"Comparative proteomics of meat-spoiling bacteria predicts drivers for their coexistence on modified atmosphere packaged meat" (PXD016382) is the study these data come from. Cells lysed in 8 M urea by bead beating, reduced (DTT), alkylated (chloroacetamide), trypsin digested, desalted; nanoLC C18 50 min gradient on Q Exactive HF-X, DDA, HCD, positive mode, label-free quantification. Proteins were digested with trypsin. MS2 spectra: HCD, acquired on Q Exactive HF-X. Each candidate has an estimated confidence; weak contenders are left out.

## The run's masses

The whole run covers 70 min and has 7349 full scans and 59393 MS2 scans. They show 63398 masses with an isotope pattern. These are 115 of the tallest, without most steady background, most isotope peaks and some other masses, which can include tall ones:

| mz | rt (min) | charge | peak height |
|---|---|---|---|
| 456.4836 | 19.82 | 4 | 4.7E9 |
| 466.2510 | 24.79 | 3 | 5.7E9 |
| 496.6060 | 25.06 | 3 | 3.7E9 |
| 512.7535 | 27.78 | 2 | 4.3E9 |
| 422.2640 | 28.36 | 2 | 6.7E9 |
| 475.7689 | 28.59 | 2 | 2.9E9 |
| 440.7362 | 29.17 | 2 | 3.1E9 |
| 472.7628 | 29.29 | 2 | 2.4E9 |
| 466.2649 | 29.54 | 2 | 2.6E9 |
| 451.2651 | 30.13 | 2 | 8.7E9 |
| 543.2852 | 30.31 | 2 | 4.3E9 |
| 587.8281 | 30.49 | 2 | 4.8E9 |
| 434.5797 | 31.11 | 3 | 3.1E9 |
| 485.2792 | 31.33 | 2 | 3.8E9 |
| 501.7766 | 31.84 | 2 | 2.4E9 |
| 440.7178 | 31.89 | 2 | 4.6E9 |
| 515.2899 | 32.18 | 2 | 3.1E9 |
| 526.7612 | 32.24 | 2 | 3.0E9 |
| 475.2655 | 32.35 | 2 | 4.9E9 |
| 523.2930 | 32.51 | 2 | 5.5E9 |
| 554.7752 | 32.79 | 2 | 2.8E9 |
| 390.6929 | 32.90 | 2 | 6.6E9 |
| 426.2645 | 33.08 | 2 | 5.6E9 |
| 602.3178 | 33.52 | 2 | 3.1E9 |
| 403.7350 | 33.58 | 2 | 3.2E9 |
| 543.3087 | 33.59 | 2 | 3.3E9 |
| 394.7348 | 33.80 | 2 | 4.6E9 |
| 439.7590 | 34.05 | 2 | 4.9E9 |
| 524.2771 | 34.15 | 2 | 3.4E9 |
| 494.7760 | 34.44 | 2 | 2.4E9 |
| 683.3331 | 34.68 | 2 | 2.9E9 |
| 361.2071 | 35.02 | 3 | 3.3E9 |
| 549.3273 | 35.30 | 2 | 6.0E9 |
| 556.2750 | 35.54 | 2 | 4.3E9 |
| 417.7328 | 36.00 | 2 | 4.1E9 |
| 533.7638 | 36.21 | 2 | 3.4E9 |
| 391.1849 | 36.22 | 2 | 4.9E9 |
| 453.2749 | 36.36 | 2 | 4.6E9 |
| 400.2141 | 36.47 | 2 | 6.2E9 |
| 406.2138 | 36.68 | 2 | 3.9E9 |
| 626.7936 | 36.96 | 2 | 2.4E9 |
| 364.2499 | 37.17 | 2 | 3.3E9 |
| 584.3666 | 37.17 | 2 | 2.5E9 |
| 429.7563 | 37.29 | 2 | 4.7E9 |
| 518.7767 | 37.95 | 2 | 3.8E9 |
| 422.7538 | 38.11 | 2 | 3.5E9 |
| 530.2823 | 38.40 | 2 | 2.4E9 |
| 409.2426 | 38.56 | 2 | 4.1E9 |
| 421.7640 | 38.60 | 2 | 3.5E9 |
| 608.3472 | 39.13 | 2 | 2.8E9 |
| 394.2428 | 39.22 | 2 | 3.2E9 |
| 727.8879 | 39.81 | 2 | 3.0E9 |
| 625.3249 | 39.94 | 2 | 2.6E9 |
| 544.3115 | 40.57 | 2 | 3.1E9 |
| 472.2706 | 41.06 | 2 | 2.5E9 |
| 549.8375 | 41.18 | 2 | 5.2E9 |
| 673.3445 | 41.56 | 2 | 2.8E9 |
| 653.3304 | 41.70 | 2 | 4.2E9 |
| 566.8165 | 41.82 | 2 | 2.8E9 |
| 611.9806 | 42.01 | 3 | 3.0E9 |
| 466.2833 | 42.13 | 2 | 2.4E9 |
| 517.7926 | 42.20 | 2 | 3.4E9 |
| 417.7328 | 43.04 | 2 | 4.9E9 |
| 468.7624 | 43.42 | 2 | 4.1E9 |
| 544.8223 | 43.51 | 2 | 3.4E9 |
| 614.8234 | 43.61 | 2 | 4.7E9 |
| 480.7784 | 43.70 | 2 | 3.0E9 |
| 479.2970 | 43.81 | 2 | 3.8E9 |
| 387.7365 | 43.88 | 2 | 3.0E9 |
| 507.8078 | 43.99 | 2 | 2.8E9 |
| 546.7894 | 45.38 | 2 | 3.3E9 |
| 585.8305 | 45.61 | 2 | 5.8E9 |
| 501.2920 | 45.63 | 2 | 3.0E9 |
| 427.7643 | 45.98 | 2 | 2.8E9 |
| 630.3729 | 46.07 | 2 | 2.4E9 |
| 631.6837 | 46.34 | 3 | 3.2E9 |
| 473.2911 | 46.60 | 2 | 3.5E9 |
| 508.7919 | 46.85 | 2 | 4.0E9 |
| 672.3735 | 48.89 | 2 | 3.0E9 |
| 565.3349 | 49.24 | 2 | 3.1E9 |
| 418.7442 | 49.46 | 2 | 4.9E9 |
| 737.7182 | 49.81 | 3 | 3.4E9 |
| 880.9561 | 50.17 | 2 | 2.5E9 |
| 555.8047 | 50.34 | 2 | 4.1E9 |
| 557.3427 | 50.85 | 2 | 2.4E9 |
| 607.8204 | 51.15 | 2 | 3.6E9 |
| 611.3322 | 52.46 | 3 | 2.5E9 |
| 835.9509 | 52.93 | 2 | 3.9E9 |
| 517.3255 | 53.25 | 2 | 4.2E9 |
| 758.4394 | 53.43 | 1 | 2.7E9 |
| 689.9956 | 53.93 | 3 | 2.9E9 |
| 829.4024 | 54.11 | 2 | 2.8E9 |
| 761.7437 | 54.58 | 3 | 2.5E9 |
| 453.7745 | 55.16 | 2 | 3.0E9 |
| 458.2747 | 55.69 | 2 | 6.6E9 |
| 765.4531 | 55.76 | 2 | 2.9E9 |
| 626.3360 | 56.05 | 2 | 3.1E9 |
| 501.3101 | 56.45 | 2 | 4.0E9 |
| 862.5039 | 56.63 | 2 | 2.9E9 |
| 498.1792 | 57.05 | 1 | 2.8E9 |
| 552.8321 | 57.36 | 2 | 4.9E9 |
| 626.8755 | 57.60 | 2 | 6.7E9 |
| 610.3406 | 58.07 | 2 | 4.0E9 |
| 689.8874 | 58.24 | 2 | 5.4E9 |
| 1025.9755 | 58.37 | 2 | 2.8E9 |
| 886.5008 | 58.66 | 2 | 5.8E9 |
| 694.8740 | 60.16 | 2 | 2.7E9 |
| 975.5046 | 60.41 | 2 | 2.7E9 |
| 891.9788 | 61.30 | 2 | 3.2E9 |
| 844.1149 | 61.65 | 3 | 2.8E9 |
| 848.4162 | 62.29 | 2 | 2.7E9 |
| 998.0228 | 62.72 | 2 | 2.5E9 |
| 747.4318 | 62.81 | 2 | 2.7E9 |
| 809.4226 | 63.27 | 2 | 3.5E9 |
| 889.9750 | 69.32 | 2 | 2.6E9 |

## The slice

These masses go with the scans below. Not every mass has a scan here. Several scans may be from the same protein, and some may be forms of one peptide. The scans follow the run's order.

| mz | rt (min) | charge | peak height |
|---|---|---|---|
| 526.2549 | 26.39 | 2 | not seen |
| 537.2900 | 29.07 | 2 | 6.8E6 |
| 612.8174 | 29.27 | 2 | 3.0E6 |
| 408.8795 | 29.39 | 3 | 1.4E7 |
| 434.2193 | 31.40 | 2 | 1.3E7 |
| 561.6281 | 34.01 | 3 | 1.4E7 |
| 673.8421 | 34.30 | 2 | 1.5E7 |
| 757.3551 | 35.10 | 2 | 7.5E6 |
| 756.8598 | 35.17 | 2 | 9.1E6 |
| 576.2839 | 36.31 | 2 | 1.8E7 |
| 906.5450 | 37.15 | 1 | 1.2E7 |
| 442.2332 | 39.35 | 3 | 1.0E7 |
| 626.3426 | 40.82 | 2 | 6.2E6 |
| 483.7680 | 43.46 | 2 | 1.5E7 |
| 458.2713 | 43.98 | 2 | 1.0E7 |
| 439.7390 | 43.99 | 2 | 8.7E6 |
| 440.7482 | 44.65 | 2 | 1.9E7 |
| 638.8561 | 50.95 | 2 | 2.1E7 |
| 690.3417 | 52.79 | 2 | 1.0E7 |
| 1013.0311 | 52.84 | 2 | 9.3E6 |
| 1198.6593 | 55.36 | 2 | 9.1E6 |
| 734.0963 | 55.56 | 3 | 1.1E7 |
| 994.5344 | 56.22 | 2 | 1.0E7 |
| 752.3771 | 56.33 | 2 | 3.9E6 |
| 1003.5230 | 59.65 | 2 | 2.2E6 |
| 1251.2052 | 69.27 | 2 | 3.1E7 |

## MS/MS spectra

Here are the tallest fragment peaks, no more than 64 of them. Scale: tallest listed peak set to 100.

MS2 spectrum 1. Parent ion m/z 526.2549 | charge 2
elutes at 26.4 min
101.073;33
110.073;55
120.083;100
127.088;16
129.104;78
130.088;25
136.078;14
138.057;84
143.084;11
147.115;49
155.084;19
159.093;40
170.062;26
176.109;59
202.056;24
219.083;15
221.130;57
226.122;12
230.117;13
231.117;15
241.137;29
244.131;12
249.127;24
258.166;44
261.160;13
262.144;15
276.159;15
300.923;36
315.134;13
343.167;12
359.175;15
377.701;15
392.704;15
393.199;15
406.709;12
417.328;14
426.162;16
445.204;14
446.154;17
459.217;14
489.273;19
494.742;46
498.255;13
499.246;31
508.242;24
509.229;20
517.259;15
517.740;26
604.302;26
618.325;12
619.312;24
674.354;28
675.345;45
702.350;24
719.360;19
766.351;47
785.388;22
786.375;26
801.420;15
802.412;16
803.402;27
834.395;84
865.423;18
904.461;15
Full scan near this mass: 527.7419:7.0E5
Sequence: WVM(ox)GEQSAK (90%)
Peak labels:
147.115	y1
619.312	y6
766.351	y7
865.423	y8
129.104	y1-H2O
130.088	y1-NH3
517.740	p-NH3 2+
159.093	W immonium

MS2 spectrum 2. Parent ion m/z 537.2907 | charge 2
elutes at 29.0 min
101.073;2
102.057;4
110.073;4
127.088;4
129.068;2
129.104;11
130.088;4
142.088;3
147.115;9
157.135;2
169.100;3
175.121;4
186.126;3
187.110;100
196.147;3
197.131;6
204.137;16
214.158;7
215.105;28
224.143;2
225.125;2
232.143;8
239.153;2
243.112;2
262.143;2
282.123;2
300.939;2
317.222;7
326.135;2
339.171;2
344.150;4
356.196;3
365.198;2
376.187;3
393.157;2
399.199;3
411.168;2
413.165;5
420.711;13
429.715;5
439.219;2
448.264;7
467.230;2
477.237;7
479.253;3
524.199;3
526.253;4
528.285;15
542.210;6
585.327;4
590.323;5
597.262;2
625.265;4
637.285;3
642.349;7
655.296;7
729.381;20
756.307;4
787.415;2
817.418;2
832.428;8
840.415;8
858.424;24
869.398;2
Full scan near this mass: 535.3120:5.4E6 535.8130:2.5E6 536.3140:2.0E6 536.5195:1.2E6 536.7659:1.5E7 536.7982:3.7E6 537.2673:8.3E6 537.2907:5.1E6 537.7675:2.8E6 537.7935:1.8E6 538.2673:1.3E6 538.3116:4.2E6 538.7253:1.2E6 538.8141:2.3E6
Sequence: QINQLTNDK (99%)
Peak labels:
147.115	y1
262.143	y2
376.187	y3
477.237	y4
590.323	y5
832.428	y7
356.196	b3
129.104	y1-H2O
130.088	y1-NH3
224.143	b2-H2O
225.125	b2-NH3
339.171	b3-NH3
467.230	b4-NH3
101.073	a1
214.158	a2
528.285	p-H2O 2+
Likely co-fragmented peptide: DVESGHMIGK [z=2] - y2 204.137, b2 215.105, y3 317.222, b3 344.150, y4 448.264, y5 585.327, b6 625.265, y6 642.349, y7 729.381, b7 756.307, y8 858.424, b8 869.398

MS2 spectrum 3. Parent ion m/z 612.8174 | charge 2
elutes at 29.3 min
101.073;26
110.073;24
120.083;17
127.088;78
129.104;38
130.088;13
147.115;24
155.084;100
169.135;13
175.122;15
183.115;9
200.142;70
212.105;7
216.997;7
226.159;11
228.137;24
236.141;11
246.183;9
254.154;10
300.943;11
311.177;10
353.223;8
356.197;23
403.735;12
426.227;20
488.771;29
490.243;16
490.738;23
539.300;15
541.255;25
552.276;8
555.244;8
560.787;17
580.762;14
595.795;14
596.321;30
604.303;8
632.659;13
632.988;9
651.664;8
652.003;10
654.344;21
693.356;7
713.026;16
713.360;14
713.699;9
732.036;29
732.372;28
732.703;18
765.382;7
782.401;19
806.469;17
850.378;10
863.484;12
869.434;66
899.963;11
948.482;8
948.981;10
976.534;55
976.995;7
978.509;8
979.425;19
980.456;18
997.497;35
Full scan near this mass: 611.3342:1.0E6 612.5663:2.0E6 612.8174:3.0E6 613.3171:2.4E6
Sequence: NLQSQIDNHR (99%)
Peak labels:
175.122	y1
426.227	y3
541.255	y4
654.344	y5
782.401	y6
869.434	y7
997.497	y8
228.137	b2
356.197	b3
490.243	y8-H2O 2+
490.738	y8-NH3 2+
200.142	a2
604.303	p-NH3 2+
101.073	Q immonium
110.073	H immonium

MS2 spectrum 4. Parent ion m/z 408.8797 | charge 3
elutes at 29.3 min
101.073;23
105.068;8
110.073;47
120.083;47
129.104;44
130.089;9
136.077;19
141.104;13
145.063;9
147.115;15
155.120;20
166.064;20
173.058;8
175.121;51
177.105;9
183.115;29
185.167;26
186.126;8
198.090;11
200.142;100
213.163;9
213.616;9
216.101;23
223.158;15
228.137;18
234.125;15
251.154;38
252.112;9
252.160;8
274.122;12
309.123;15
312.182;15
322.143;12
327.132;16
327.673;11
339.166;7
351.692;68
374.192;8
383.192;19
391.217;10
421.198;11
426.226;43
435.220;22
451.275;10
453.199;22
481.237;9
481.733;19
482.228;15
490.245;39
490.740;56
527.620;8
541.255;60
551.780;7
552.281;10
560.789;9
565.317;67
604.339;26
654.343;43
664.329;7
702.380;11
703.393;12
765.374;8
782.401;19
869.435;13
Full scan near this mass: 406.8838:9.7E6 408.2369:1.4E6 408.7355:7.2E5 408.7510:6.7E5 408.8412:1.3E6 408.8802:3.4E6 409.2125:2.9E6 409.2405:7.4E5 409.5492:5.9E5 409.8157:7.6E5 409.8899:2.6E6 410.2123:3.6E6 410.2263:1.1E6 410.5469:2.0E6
The same neutral mass as scan 3, at another charge and at about the same time. Recurring here: scan 3's b2, y1, y3, y4, y5, y6 and y7.
Sequence: NLQSQIDNHR (99%)
Peak labels:
175.121	y1
312.182	y2
426.226	y3
213.616	y3 2+
541.255	y4
654.343	y5
327.673	y5 2+
782.401	y6
869.435	y7
435.220	y7 2+
228.137	b2
765.374	y6-NH3
383.192	y6-NH3 2+
490.245	y8-H2O 2+
490.740	y8-NH3 2+
200.142	a2
198.090	QS-H2O internal
216.101	QS internal
252.112	NH internal
101.073	Q immonium
110.073	H immonium

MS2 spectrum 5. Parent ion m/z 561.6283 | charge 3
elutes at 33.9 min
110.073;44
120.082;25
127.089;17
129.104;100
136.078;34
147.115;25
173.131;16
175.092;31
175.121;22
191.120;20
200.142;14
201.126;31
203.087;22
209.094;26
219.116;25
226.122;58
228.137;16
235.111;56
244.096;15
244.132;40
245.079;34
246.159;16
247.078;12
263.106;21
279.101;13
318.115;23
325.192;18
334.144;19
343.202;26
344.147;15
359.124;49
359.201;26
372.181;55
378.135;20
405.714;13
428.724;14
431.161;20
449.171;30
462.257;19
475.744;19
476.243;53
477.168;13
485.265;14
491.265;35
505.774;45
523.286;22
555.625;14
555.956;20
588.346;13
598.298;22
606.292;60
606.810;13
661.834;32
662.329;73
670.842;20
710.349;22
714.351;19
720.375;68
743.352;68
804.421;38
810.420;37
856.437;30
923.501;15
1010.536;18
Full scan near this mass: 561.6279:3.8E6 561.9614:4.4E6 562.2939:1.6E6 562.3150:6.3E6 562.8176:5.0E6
Sequence: DKVQQDILHDTQSR (99%)
Peak labels:
175.121	y1
491.265	y4
606.292	y5
743.352	y6
372.181	y6 2+
856.437	y7
428.724	y7 2+
485.265	y8 2+
606.810	y10 2+
670.842	y11 2+
720.375	y12 2+
523.286	y13 3+
244.132	b2
343.202	b3
714.351	b6
598.298	y10-NH3 2+
661.834	y11-H2O 2+
662.329	y11-NH3 2+
226.122	b2-H2O
325.192	b3-H2O
923.501	b8-NH3
555.625	p-H2O 3+
555.956	p-NH3 3+
200.142	VQ-CO internal
228.137	VQ internal
244.096	QD internal
110.073	H immonium

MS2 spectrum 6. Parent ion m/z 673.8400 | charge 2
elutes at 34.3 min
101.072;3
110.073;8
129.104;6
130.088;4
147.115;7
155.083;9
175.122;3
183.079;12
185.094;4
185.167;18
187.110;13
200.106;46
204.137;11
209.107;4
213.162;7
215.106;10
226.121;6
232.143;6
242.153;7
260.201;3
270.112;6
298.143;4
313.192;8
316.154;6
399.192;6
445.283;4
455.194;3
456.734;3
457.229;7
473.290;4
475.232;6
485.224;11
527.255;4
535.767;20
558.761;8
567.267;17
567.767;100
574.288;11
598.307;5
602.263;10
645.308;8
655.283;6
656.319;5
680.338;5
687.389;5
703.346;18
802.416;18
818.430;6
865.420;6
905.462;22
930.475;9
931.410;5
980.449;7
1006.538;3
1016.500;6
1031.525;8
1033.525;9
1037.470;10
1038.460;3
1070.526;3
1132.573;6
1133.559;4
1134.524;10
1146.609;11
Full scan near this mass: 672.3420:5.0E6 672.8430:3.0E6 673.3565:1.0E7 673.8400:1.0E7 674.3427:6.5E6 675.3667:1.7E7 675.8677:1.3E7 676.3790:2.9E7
Sequence: DVTTQVEVQDGR (99%)
Peak labels:
175.122	y1
232.143	y2
475.232	y4
703.346	y6
802.416	y7
930.475	y8
1031.525	y9
1132.573	y10
215.106	b2
316.154	b3
456.734	y8-H2O 2+
457.229	y8-NH3 2+
298.143	b3-H2O
399.192	b4-H2O
527.255	b5-H2O
187.110	a2
101.072	Q immonium

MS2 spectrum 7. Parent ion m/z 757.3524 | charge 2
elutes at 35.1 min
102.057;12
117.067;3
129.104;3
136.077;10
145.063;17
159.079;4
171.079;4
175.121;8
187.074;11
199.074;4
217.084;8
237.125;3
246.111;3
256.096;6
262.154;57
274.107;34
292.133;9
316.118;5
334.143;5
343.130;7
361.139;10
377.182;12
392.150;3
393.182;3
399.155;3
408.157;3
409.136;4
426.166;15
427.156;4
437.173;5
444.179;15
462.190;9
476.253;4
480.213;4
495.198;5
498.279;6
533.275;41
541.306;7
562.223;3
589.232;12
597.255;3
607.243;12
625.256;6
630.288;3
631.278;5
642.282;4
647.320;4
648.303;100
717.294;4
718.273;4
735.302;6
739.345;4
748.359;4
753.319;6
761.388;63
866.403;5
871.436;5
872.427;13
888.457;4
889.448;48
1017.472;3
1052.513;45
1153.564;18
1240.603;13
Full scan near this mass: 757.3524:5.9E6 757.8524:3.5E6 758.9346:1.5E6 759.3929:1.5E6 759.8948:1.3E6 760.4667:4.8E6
Sequence: SGESTYQIN(deam)GVDSR (99%)
Peak labels:
175.121	y1
262.154	y2
377.182	y3
476.253	y4
533.275	y5
648.303	y6
761.388	y7
889.448	y8
1052.513	y9
1153.564	y10
1240.603	y11
145.063	b2
274.107	b3
361.139	b4
462.190	b5
625.256	b6
753.319	b7
866.403	b8
630.288	y6-H2O
631.278	y6-NH3
871.436	y8-H2O
872.427	y8-NH3
256.096	b3-H2O
343.130	b4-H2O
444.179	b5-H2O
607.243	b6-H2O
735.302	b7-H2O
117.067	a2
246.111	a3
597.255	a6
159.079	GE-CO internal
187.074	GE internal
199.074	ES-H2O internal
217.084	ES internal
292.133	YQ internal
393.182	TYQ internal
480.213	STYQ internal
102.057	E immonium
136.077	Y immonium

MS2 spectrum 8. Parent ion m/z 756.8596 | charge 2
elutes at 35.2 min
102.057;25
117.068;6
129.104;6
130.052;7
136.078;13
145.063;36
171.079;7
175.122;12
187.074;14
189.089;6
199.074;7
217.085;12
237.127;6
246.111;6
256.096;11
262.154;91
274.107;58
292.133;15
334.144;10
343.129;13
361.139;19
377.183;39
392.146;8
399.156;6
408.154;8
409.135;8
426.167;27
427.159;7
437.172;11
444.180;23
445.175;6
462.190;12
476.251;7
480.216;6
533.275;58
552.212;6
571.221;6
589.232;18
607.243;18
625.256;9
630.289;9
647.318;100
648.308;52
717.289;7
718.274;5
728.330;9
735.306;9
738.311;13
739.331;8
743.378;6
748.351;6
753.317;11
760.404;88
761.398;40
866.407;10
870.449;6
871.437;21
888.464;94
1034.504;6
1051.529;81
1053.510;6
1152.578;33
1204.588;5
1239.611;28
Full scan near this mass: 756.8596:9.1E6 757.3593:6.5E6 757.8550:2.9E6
Against scan 7, the neutral mass is about 0.99 Da lighter. Recurring here: scan 7's b6, b7, b8, y1, y2, y3, y4 and y5. Shifted by that mass: scan 7's y6 to 647.318, y7 to 760.404, y8 to 888.464, y9 to 1051.529, y10 to 1152.578.
Sequence: SGESTYQINGVDSR (99%)
Peak labels:
175.122	y1
262.154	y2
377.183	y3
476.251	y4
533.275	y5
647.318	y6
760.404	y7
888.464	y8
1051.529	y9
1152.578	y10
1239.611	y11
145.063	b2
274.107	b3
361.139	b4
462.190	b5
625.256	b6
753.317	b7
866.407	b8
630.289	y6-NH3
743.378	y7-NH3
870.449	y8-H2O
871.437	y8-NH3
1034.504	y9-NH3
256.096	b3-H2O
343.129	b4-H2O
444.180	b5-H2O
607.243	b6-H2O
735.306	b7-H2O
117.068	a2
246.111	a3
748.351	p-NH3 2+
171.079	ST-H2O internal
187.074	GE internal
189.089	ST internal
199.074	ES-H2O internal
217.085	ES internal
292.133	YQ internal
480.216	STYQ internal
102.057	E immonium
136.078	Y immonium

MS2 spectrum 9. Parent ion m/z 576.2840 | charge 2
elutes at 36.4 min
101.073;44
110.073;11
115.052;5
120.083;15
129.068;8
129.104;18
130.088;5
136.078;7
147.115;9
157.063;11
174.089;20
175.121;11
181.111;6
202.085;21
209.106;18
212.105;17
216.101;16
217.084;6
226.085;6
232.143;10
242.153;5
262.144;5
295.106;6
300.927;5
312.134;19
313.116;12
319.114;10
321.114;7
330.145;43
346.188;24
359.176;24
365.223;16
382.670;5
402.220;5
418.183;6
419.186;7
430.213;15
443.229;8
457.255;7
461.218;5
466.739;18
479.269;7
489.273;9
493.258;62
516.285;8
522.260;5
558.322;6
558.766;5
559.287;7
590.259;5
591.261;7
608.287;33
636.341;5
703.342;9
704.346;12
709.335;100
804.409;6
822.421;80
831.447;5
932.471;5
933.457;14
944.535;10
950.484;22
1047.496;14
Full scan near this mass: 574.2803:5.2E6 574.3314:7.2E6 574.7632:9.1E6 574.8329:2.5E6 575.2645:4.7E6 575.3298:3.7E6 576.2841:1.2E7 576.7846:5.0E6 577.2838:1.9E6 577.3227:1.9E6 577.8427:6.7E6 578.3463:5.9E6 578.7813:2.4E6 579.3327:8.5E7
Sequence: NSQLTDFGNR (99%)
Peak labels:
175.121	y1
346.188	y3
493.258	y4
608.287	y5
709.335	y6
822.421	y7
950.484	y8
202.085	b2
330.145	b3
443.229	b4
591.261	y5-NH3
804.409	y7-H2O
932.471	y8-H2O
933.457	y8-NH3
466.739	y8-H2O 2+
312.134	b3-H2O
313.116	b3-NH3
174.089	a2
216.101	SQ internal
217.084	TD internal
242.153	QL internal
101.073	Q immonium
120.083	F immonium

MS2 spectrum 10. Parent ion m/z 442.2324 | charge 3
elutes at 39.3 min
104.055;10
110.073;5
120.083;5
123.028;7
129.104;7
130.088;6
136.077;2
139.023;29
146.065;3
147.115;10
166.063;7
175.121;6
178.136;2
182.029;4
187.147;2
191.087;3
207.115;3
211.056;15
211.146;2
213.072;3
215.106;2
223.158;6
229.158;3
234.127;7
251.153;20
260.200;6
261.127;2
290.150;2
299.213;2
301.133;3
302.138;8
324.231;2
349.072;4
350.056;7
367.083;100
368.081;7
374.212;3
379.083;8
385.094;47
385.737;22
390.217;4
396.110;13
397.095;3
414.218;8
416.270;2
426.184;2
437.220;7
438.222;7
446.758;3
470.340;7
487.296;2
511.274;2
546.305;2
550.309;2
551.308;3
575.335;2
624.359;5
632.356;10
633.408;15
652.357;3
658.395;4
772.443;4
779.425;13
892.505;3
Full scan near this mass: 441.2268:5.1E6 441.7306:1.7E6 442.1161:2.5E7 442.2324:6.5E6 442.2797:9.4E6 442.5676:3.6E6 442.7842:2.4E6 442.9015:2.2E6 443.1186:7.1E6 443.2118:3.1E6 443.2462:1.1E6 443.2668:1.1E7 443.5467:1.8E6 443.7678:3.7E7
Sequence: MSDVIFGGTNKR (90%)
Peak labels:
175.121	y1
575.335	y5
632.356	y6
779.425	y7
390.217	y7 2+
892.505	y8
446.758	y8 2+
191.087	a2
104.055	M immonium
120.083	F immonium
Likely co-fragmented peptide: LHYPILK [z=2] - y1 147.115, b2 251.153, y2 260.200, b3 414.218, y4 470.340, b4 511.274, b5 624.359, y5 633.408

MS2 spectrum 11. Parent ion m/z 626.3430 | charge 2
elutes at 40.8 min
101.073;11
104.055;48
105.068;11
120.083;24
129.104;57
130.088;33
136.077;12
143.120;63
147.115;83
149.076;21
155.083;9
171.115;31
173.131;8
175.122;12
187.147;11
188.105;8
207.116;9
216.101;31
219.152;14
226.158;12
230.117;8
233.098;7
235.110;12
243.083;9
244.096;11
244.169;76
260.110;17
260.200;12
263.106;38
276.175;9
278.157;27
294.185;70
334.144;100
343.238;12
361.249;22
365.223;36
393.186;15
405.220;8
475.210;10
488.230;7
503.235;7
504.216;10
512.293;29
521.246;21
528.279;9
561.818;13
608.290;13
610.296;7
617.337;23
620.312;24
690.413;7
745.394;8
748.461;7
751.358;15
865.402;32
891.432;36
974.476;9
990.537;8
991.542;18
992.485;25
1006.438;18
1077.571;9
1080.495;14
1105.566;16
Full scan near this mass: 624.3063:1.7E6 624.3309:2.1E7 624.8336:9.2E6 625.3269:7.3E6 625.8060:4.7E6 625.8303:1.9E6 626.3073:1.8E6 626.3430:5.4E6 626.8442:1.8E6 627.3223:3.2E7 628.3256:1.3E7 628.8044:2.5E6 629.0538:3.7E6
Sequence: ERFETLDTLK (99%)
Peak labels:
147.115	y1
260.200	y2
361.249	y3
690.413	y6
561.818	y9 2+
891.432	b7
992.485	b8
1105.566	b9
129.104	y1-H2O
130.088	y1-NH3
343.238	y3-H2O
974.476	b8-H2O
488.230	b8-NH3 2+
1077.571	a9
617.337	p-H2O 2+
120.083	F immonium
Likely co-fragmented peptide: GLSQNMVQDMK [z=2] - b2 171.115, y2 278.157, y3 393.186, y4 521.246, y5 620.312, y6 751.358, y7 865.402, y9 1080.495

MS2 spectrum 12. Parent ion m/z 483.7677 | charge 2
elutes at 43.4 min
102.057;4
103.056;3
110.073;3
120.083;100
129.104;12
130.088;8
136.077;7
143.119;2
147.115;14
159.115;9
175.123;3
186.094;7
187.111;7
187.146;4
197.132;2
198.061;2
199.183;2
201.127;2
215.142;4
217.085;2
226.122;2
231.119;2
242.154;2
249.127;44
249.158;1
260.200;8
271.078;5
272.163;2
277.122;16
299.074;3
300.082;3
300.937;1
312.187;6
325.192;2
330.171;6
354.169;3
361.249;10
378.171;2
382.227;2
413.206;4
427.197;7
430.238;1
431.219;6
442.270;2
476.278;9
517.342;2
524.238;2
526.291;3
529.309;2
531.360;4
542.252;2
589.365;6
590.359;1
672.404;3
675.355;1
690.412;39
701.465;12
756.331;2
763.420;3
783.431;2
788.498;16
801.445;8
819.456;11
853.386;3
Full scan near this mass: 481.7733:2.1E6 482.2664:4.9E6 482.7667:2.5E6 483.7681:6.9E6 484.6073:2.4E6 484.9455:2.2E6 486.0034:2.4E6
Relative to scan 11, the neutral mass is about 285.15 Da lighter. Shared peaks include that scan's y1, y2, y3 and y6.
Sequence: FETLDTLK (99%)
Peak labels:
147.115	y1
260.200	y2
361.249	y3
476.278	y4
589.365	y5
690.412	y6
819.456	y7
277.122	b2
378.171	b3
129.104	y1-H2O
130.088	y1-NH3
672.404	y6-H2O
801.445	y7-H2O
249.127	a2
187.146	TL-CO internal
197.132	TL-H2O internal
215.142	TL internal
217.085	DT internal
330.171	TLD internal
431.219	TLDT internal
102.057	E immonium
120.083	F immonium

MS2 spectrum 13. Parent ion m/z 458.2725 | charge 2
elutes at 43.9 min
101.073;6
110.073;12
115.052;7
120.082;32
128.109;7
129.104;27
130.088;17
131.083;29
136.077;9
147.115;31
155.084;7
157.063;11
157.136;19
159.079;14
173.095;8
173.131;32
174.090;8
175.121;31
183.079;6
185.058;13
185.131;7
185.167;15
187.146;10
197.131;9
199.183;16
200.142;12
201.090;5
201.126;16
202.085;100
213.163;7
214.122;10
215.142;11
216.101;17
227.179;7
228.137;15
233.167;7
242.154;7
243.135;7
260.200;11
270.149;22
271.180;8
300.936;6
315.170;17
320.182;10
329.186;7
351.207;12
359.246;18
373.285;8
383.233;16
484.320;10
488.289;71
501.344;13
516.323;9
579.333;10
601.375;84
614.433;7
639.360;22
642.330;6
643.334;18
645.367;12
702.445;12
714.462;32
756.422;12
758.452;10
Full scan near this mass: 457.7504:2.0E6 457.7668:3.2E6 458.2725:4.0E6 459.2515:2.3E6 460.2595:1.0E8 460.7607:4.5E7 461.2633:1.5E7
Sequence: SNIIEAIR (95%)
Peak labels:
175.121	y1
359.246	y3
488.289	y4
601.375	y5
714.462	y6
202.085	b2
315.170	b3
271.180	y2-NH3
185.058	b2-NH3
174.090	a2
Likely co-fragmented peptide: SALEEIVR [z=2] - b2 159.079, y4 516.323, b6 643.334, y5 645.367, y6 758.452

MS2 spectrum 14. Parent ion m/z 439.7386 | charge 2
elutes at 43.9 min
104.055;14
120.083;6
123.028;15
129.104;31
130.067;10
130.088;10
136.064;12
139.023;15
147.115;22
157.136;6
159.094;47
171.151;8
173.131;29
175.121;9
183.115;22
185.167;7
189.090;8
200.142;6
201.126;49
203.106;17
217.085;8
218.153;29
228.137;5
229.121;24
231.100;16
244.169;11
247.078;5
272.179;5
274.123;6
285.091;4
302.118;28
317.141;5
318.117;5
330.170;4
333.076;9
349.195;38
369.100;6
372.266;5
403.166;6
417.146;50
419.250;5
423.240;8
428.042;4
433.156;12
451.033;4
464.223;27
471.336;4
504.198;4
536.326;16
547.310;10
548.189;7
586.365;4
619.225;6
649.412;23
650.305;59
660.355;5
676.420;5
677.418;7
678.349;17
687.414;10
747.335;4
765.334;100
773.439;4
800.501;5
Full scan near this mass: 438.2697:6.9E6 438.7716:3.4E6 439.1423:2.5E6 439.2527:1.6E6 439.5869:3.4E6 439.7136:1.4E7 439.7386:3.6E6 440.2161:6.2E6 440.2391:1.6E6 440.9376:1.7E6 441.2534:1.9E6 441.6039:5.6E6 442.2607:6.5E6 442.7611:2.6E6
Sequence: ISMQLMR (90%)
Peak labels:
175.121	y1
419.250	y3
547.310	y4
678.349	y5
201.126	b2
183.115	b2-H2O
173.131	a2
104.055	M immonium
Likely co-fragmented peptide: IDWDMAK [z=2] - y1 147.115, y2 218.153, b2 229.121, y3 349.195, y4 464.223, y5 650.305, y6 765.334

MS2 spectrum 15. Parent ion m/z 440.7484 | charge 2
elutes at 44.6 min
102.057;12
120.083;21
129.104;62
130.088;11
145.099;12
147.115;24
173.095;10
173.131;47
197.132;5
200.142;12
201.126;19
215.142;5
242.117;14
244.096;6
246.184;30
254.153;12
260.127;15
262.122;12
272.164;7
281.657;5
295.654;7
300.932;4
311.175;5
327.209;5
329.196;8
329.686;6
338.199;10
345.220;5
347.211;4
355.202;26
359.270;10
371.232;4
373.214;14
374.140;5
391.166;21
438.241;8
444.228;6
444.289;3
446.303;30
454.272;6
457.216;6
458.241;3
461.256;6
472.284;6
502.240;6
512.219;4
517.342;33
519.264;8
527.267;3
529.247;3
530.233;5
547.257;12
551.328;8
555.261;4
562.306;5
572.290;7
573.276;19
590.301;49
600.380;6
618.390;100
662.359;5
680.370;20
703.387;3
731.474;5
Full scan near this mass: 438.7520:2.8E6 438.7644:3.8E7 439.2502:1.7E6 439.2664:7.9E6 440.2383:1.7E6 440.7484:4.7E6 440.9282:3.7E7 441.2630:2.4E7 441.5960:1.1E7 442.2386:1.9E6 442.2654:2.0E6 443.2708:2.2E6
Sequence: SLEISGFK (80%); anything else (20%)
Peak labels:
147.115	y1
438.241	y4
551.328	y5
680.370	y6
201.126	b2
129.104	y1-H2O
130.088	y1-NH3
662.359	y6-H2O
173.131	a2
102.057	E immonium
120.083	F immonium
Likely co-fragmented peptide: AKFNEITASLVK [z=3] - b2 200.142, y2 246.184, b3 347.211, y3 359.270, y4 446.303, b4 461.256, y5 517.342, b5 590.301, y6 618.390, b6 703.387, y7 731.474

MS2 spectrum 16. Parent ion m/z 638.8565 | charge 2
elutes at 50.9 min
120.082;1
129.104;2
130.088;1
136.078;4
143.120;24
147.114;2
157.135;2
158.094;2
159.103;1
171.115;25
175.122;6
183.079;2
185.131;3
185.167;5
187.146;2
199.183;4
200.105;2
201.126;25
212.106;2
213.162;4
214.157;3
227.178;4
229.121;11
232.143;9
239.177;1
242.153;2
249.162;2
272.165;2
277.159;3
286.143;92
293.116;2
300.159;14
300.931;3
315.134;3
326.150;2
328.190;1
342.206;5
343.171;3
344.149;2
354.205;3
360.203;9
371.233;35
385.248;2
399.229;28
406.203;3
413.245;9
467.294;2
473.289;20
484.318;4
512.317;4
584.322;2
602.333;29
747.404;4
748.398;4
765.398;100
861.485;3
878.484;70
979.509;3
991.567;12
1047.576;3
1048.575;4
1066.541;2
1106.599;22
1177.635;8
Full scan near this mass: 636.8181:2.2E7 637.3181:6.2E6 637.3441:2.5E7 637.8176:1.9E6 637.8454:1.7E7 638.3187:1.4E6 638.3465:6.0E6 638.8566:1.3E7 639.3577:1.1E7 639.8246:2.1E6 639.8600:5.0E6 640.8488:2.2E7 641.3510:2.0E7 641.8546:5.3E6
Sequence: VADIIYEIQGR (99%)
Peak labels:
175.122	y1
232.143	y2
360.203	y3
473.289	y4
602.333	y5
765.398	y6
878.484	y7
991.567	y8
1106.599	y9
1177.635	y10
171.115	b2
286.143	b3
399.229	b4
512.317	b5
158.094	y1-NH3
584.322	y5-H2O
143.120	a2
371.233	a4
484.318	a5
199.183	II-CO internal
201.126	DI-CO internal
214.157	IQ-CO internal
227.178	II internal
229.121	DI internal
242.153	IQ internal
249.162	IY-CO internal
277.159	IY internal
293.116	YE internal
300.159	ADI internal
342.206	DII internal
406.203	IYE internal
413.245	ADII internal
136.078	Y immonium

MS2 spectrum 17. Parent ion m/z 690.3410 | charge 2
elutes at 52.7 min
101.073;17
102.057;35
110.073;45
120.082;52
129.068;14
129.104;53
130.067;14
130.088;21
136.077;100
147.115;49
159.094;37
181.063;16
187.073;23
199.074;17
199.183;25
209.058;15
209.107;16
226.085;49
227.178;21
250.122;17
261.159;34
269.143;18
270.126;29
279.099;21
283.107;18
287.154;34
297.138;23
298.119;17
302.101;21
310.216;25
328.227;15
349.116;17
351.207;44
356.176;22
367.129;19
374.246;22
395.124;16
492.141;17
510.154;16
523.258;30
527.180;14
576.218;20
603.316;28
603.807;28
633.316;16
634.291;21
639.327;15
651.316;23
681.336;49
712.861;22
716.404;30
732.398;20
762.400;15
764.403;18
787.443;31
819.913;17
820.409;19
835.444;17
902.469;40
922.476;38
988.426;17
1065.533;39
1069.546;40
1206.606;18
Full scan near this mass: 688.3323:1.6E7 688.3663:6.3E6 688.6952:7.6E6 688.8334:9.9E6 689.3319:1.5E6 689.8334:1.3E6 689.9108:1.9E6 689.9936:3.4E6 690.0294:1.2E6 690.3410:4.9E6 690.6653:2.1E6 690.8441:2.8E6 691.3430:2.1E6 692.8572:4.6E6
Sequence: QWYDALNDLNK (99%)
Peak labels:
147.115	y1
261.159	y2
374.246	y3
603.316	y5
716.404	y6
787.443	y7
902.469	y8
1065.533	y9
129.104	y1-H2O
130.088	y1-NH3
297.138	b2-H2O
298.119	b2-NH3
576.218	b4-NH3
988.426	b8-H2O
101.073	a1
287.154	a2
681.336	p-H2O 2+
136.077	Y immonium
159.094	W immonium
Likely co-fragmented peptide: ENGEDVFAHFSAIQGDGFK [z=3] - y3 351.207, y5 523.258, y6 651.316, y7 764.403, y8 835.444, y9 922.476, y10 1069.546, y11 1206.606

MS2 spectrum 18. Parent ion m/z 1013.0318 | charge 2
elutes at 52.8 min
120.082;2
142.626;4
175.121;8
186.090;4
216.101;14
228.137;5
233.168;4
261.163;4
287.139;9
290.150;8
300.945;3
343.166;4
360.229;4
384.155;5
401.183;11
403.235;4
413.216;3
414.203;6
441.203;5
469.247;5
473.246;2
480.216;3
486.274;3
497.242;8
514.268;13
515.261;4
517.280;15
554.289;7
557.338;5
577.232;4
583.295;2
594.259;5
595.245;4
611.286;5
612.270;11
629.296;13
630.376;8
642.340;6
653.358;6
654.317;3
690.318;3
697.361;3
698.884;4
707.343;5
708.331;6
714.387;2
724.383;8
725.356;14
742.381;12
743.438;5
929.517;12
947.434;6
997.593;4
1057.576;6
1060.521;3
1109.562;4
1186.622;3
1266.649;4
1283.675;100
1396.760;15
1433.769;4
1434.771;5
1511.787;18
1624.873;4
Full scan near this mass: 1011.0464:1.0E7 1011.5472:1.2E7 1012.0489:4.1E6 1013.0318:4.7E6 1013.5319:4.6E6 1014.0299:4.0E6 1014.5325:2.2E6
Sequence: TNANLDLPEQGEIINIDR (99%)
Peak labels:
175.121	y1
290.150	y2
403.235	y3
517.280	y4
929.517	y8
1057.576	y9
1186.622	y10
1283.675	y11
642.340	y11 2+
1396.760	y12
698.884	y12 2+
1511.787	y13
1624.873	y14
216.101	b2
287.139	b3
401.183	b4
514.268	b5
629.296	b6
742.381	b7
1266.649	y11-NH3
384.155	b4-NH3
497.242	b5-NH3
611.286	b6-H2O
612.270	b6-NH3
725.356	b7-NH3
486.274	a5
714.387	a7
186.090	NA internal
228.137	NL internal
343.166	NLD internal
413.216	NANL internal
414.203	ANLD internal
654.317	PEQGEI internal

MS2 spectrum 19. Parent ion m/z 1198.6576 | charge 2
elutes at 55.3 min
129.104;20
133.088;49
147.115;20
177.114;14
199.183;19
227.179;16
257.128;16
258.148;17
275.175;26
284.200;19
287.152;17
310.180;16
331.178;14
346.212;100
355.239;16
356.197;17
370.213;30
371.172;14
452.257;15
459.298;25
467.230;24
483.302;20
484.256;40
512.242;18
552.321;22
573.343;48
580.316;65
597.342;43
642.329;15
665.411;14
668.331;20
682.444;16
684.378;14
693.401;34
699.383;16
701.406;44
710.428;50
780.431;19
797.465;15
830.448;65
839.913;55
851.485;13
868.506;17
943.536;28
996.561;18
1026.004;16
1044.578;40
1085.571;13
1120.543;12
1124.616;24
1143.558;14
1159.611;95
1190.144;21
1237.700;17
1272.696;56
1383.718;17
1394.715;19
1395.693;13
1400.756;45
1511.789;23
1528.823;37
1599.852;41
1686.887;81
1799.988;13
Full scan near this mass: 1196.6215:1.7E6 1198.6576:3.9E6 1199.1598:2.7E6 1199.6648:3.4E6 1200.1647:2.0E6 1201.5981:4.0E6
Sequence: LIGAQNLSAQQIDTLEQNIAQK (99%)
Peak labels:
147.115	y1
275.175	y2
346.212	y3
459.298	y4
573.343	y5
701.406	y6
830.448	y7
943.536	y8
1044.578	y9
1159.611	y10
1272.696	y11
1400.756	y12
1528.823	y13
1599.852	y14
1686.887	y15
1799.988	y16
1085.571	y20 2+
227.179	b2
284.200	b3
355.239	b4
483.302	b5
597.342	b6
710.428	b7
797.465	b8
868.506	b9
996.561	b10
1124.616	b11
1237.700	b12
129.104	y1-H2O
258.148	y2-NH3
684.378	y6-NH3
1383.718	y12-NH3
1511.789	y13-NH3
580.316	b6-NH3
693.401	b7-NH3
780.431	b8-NH3
199.183	a2
1190.144	p-NH3 2+
257.128	QQ internal
356.197	QNL internal
370.213	QQI internal
371.172	GAQN internal

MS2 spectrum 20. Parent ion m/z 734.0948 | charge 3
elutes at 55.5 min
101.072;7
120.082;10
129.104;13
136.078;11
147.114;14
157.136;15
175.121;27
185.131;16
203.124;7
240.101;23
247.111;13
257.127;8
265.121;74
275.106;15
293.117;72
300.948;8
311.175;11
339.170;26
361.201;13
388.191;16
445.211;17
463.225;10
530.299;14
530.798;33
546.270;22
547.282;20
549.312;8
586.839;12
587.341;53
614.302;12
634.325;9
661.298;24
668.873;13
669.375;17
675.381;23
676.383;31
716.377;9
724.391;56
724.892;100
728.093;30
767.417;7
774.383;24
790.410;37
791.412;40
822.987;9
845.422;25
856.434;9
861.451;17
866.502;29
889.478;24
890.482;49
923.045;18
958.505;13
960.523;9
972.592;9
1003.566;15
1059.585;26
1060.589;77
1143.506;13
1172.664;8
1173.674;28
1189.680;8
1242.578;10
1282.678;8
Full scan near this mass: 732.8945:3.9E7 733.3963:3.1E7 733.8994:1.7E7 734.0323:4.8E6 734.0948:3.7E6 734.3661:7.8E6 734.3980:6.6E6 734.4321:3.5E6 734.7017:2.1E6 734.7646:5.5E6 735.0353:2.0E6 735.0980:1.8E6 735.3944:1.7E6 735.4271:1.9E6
Sequence: QQVLSTQLLDEKETLLTLK (90%)
Peak labels:
147.114	y1
1189.680	y10
822.987	y14 2+
866.502	y15 2+
923.045	y16 2+
257.127	b2
129.104	y1-H2O
1172.664	y10-NH3
240.101	b2-NH3
339.170	b3-NH3
767.417	b7-H2O
101.072	a1
728.093	p-H2O 3+

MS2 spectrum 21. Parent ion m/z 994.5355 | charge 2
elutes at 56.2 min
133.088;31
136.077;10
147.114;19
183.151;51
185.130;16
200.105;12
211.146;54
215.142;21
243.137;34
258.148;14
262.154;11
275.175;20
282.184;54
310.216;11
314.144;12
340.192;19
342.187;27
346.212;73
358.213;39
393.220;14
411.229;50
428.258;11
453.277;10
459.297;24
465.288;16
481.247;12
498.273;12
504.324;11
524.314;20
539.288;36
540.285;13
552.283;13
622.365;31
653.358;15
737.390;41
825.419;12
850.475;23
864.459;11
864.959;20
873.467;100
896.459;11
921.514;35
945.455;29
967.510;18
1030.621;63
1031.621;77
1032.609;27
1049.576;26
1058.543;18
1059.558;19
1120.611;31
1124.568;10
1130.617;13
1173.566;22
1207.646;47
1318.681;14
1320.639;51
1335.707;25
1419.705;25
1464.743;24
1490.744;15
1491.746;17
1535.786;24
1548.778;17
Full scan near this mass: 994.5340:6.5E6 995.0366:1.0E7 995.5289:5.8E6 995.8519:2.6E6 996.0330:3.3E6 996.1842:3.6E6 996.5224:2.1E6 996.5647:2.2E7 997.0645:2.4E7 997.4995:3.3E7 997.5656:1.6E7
Sequence: IEPLAEQSAQAIDYIAQK (99%)
Peak labels:
147.114	y1
275.175	y2
346.212	y3
459.297	y4
622.365	y5
737.390	y6
850.475	y7
921.514	y8
1049.576	y9
1120.611	y10
1207.646	y11
1335.707	y12
1464.743	y13
1535.786	y14
873.467	y16 2+
243.137	b2
340.192	b3
453.277	b4
524.314	b5
653.358	b6
258.148	y2-NH3
1318.681	y12-NH3
864.459	y16-H2O 2+
864.959	y16-NH3 2+
215.142	a2
183.151	PL-CO internal
200.105	AQ internal
211.146	PL internal
282.184	PLA internal
411.229	EPLA internal
539.288	PLAEQ internal
136.077	Y immonium
Likely co-fragmented peptide: LAANQAVFDLGNTTFYSR [z=2] - b2 185.130, y2 262.154, b5 498.273, y8 945.455, y9 1058.543, y10 1173.566, y11 1320.639, y12 1419.705, y13 1490.744

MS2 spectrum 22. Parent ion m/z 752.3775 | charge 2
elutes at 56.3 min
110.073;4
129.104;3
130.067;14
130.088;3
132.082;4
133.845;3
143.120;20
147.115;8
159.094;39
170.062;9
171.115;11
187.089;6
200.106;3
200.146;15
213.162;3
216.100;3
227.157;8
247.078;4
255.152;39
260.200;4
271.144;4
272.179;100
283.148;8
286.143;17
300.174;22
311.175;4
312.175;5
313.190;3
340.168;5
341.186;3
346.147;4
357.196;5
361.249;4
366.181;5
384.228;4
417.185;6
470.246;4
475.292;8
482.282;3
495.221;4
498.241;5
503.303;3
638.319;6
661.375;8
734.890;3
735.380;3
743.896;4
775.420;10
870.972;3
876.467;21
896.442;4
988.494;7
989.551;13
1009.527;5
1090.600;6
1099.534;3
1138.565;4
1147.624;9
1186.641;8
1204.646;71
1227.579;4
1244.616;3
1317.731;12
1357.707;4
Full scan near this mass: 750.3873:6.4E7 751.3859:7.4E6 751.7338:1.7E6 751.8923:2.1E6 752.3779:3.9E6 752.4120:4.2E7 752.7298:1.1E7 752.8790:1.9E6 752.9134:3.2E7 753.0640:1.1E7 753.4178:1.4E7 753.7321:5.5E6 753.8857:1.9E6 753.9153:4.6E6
Sequence: DIHELFMDTGLGR (90%)
Peak labels:
503.303	y5
896.442	y8
1009.527	y9
1138.565	y10
638.319	y11 2+
366.181	b3
495.221	b4
110.073	H immonium
Likely co-fragmented peptide: WLGGTLTNWNTIK [z=2] - y1 147.115, y2 260.200, b2 300.174, b3 357.196, y3 361.249, y4 475.292, y5 661.375, y6 775.420, y7 876.467, y8 989.551, y9 1090.600, y10 1147.624, y11 1204.646, b11 1244.616, y12 1317.731, b12 1357.707

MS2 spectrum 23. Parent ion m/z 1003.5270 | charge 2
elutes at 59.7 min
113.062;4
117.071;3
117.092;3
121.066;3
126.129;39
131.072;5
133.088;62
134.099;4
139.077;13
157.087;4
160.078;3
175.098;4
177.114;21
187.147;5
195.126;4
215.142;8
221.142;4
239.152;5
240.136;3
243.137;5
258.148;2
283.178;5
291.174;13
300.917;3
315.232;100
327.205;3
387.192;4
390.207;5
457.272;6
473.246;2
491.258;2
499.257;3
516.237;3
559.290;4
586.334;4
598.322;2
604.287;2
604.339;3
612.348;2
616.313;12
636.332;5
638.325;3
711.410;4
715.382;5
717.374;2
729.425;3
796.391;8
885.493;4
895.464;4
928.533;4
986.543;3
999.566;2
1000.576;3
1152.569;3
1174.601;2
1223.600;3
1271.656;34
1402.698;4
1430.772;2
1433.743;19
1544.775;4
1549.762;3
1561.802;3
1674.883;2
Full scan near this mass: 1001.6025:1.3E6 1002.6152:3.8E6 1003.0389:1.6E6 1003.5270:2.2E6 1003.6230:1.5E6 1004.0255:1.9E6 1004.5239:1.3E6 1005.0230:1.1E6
Sequence: TIIEFMPGMTGIVGPNGSGK (90%)
Peak labels:
291.174	y3
559.290	y6
616.313	y7
715.382	y8
885.493	y10
986.543	y11
1174.601	y13
1271.656	y14
636.332	y14 2+
1402.698	y15
1549.762	y16
215.142	b2
457.272	b4
604.339	b5
586.334	b5-H2O
717.374	b6-H2O
187.147	a2
327.205	GIVG internal
390.207	IEF internal

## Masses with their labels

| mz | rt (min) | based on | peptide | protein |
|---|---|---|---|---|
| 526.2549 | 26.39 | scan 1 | WVM(ox)GEQSAK | smc |
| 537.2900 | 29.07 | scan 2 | QINQLTNDK | smc |
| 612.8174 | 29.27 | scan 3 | NLQSQIDNHR | smc |
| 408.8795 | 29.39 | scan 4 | NLQSQIDNHR | smc |
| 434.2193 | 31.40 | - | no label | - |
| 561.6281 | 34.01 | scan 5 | DKVQQDILHDTQSR | smc |
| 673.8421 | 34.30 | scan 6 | DVTTQVEVQDGR | smc |
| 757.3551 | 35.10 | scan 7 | SGESTYQIN(deam)GVDSR | smc |
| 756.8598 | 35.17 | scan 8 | SGESTYQINGVDSR | smc |
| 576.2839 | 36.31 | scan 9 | NSQLTDFGNR | smc |
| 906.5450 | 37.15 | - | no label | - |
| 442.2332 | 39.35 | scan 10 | MSDVIFGGTNKR | smc |
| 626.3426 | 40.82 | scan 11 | ERFETLDTLK | smc |
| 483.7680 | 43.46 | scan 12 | FETLDTLK | smc |
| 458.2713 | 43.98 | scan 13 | SNIIEAIR | smc |
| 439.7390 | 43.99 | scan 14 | ISMQLMR | smc |
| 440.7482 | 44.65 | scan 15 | SLEISGFK (uncertain) | smc, if the peptide is right |
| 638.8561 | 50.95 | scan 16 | VADIIYEIQGR | smc |
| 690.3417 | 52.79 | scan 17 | QWYDALNDLNK | smc |
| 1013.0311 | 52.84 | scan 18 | TNANLDLPEQGEIINIDR | smc |
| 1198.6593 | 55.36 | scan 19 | LIGAQNLSAQQIDTLEQNIAQK | smc |
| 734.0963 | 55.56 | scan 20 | QQVLSTQLLDEKETLLTLK | smc |
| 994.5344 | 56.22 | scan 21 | IEPLAEQSAQAIDYIAQK | smc |
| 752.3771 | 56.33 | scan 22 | DIHELFMDTGLGR | smc |
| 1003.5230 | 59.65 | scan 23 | TIIEFMPGMTGIVGPNGSGK | smc |
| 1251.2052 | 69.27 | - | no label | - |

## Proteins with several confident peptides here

- Scans 1, 2, 3, 4, 5, 6, 7, 8, 9, 10, 11, 12, 13, 14, 16, 17, 18, 19, 20, 21, 22 and 23: 20 peptides of Chromosome partition protein Smc (smc, A0A9Q3SZ95). These scans cover residues 18-54, 61-72, 107-120, 123-135, 191-229, 243-254, 277-297, 300-331, 338-346, 374-383, 414-450 and 475-485 of its 1184 residues. Scan 15 may belong here too.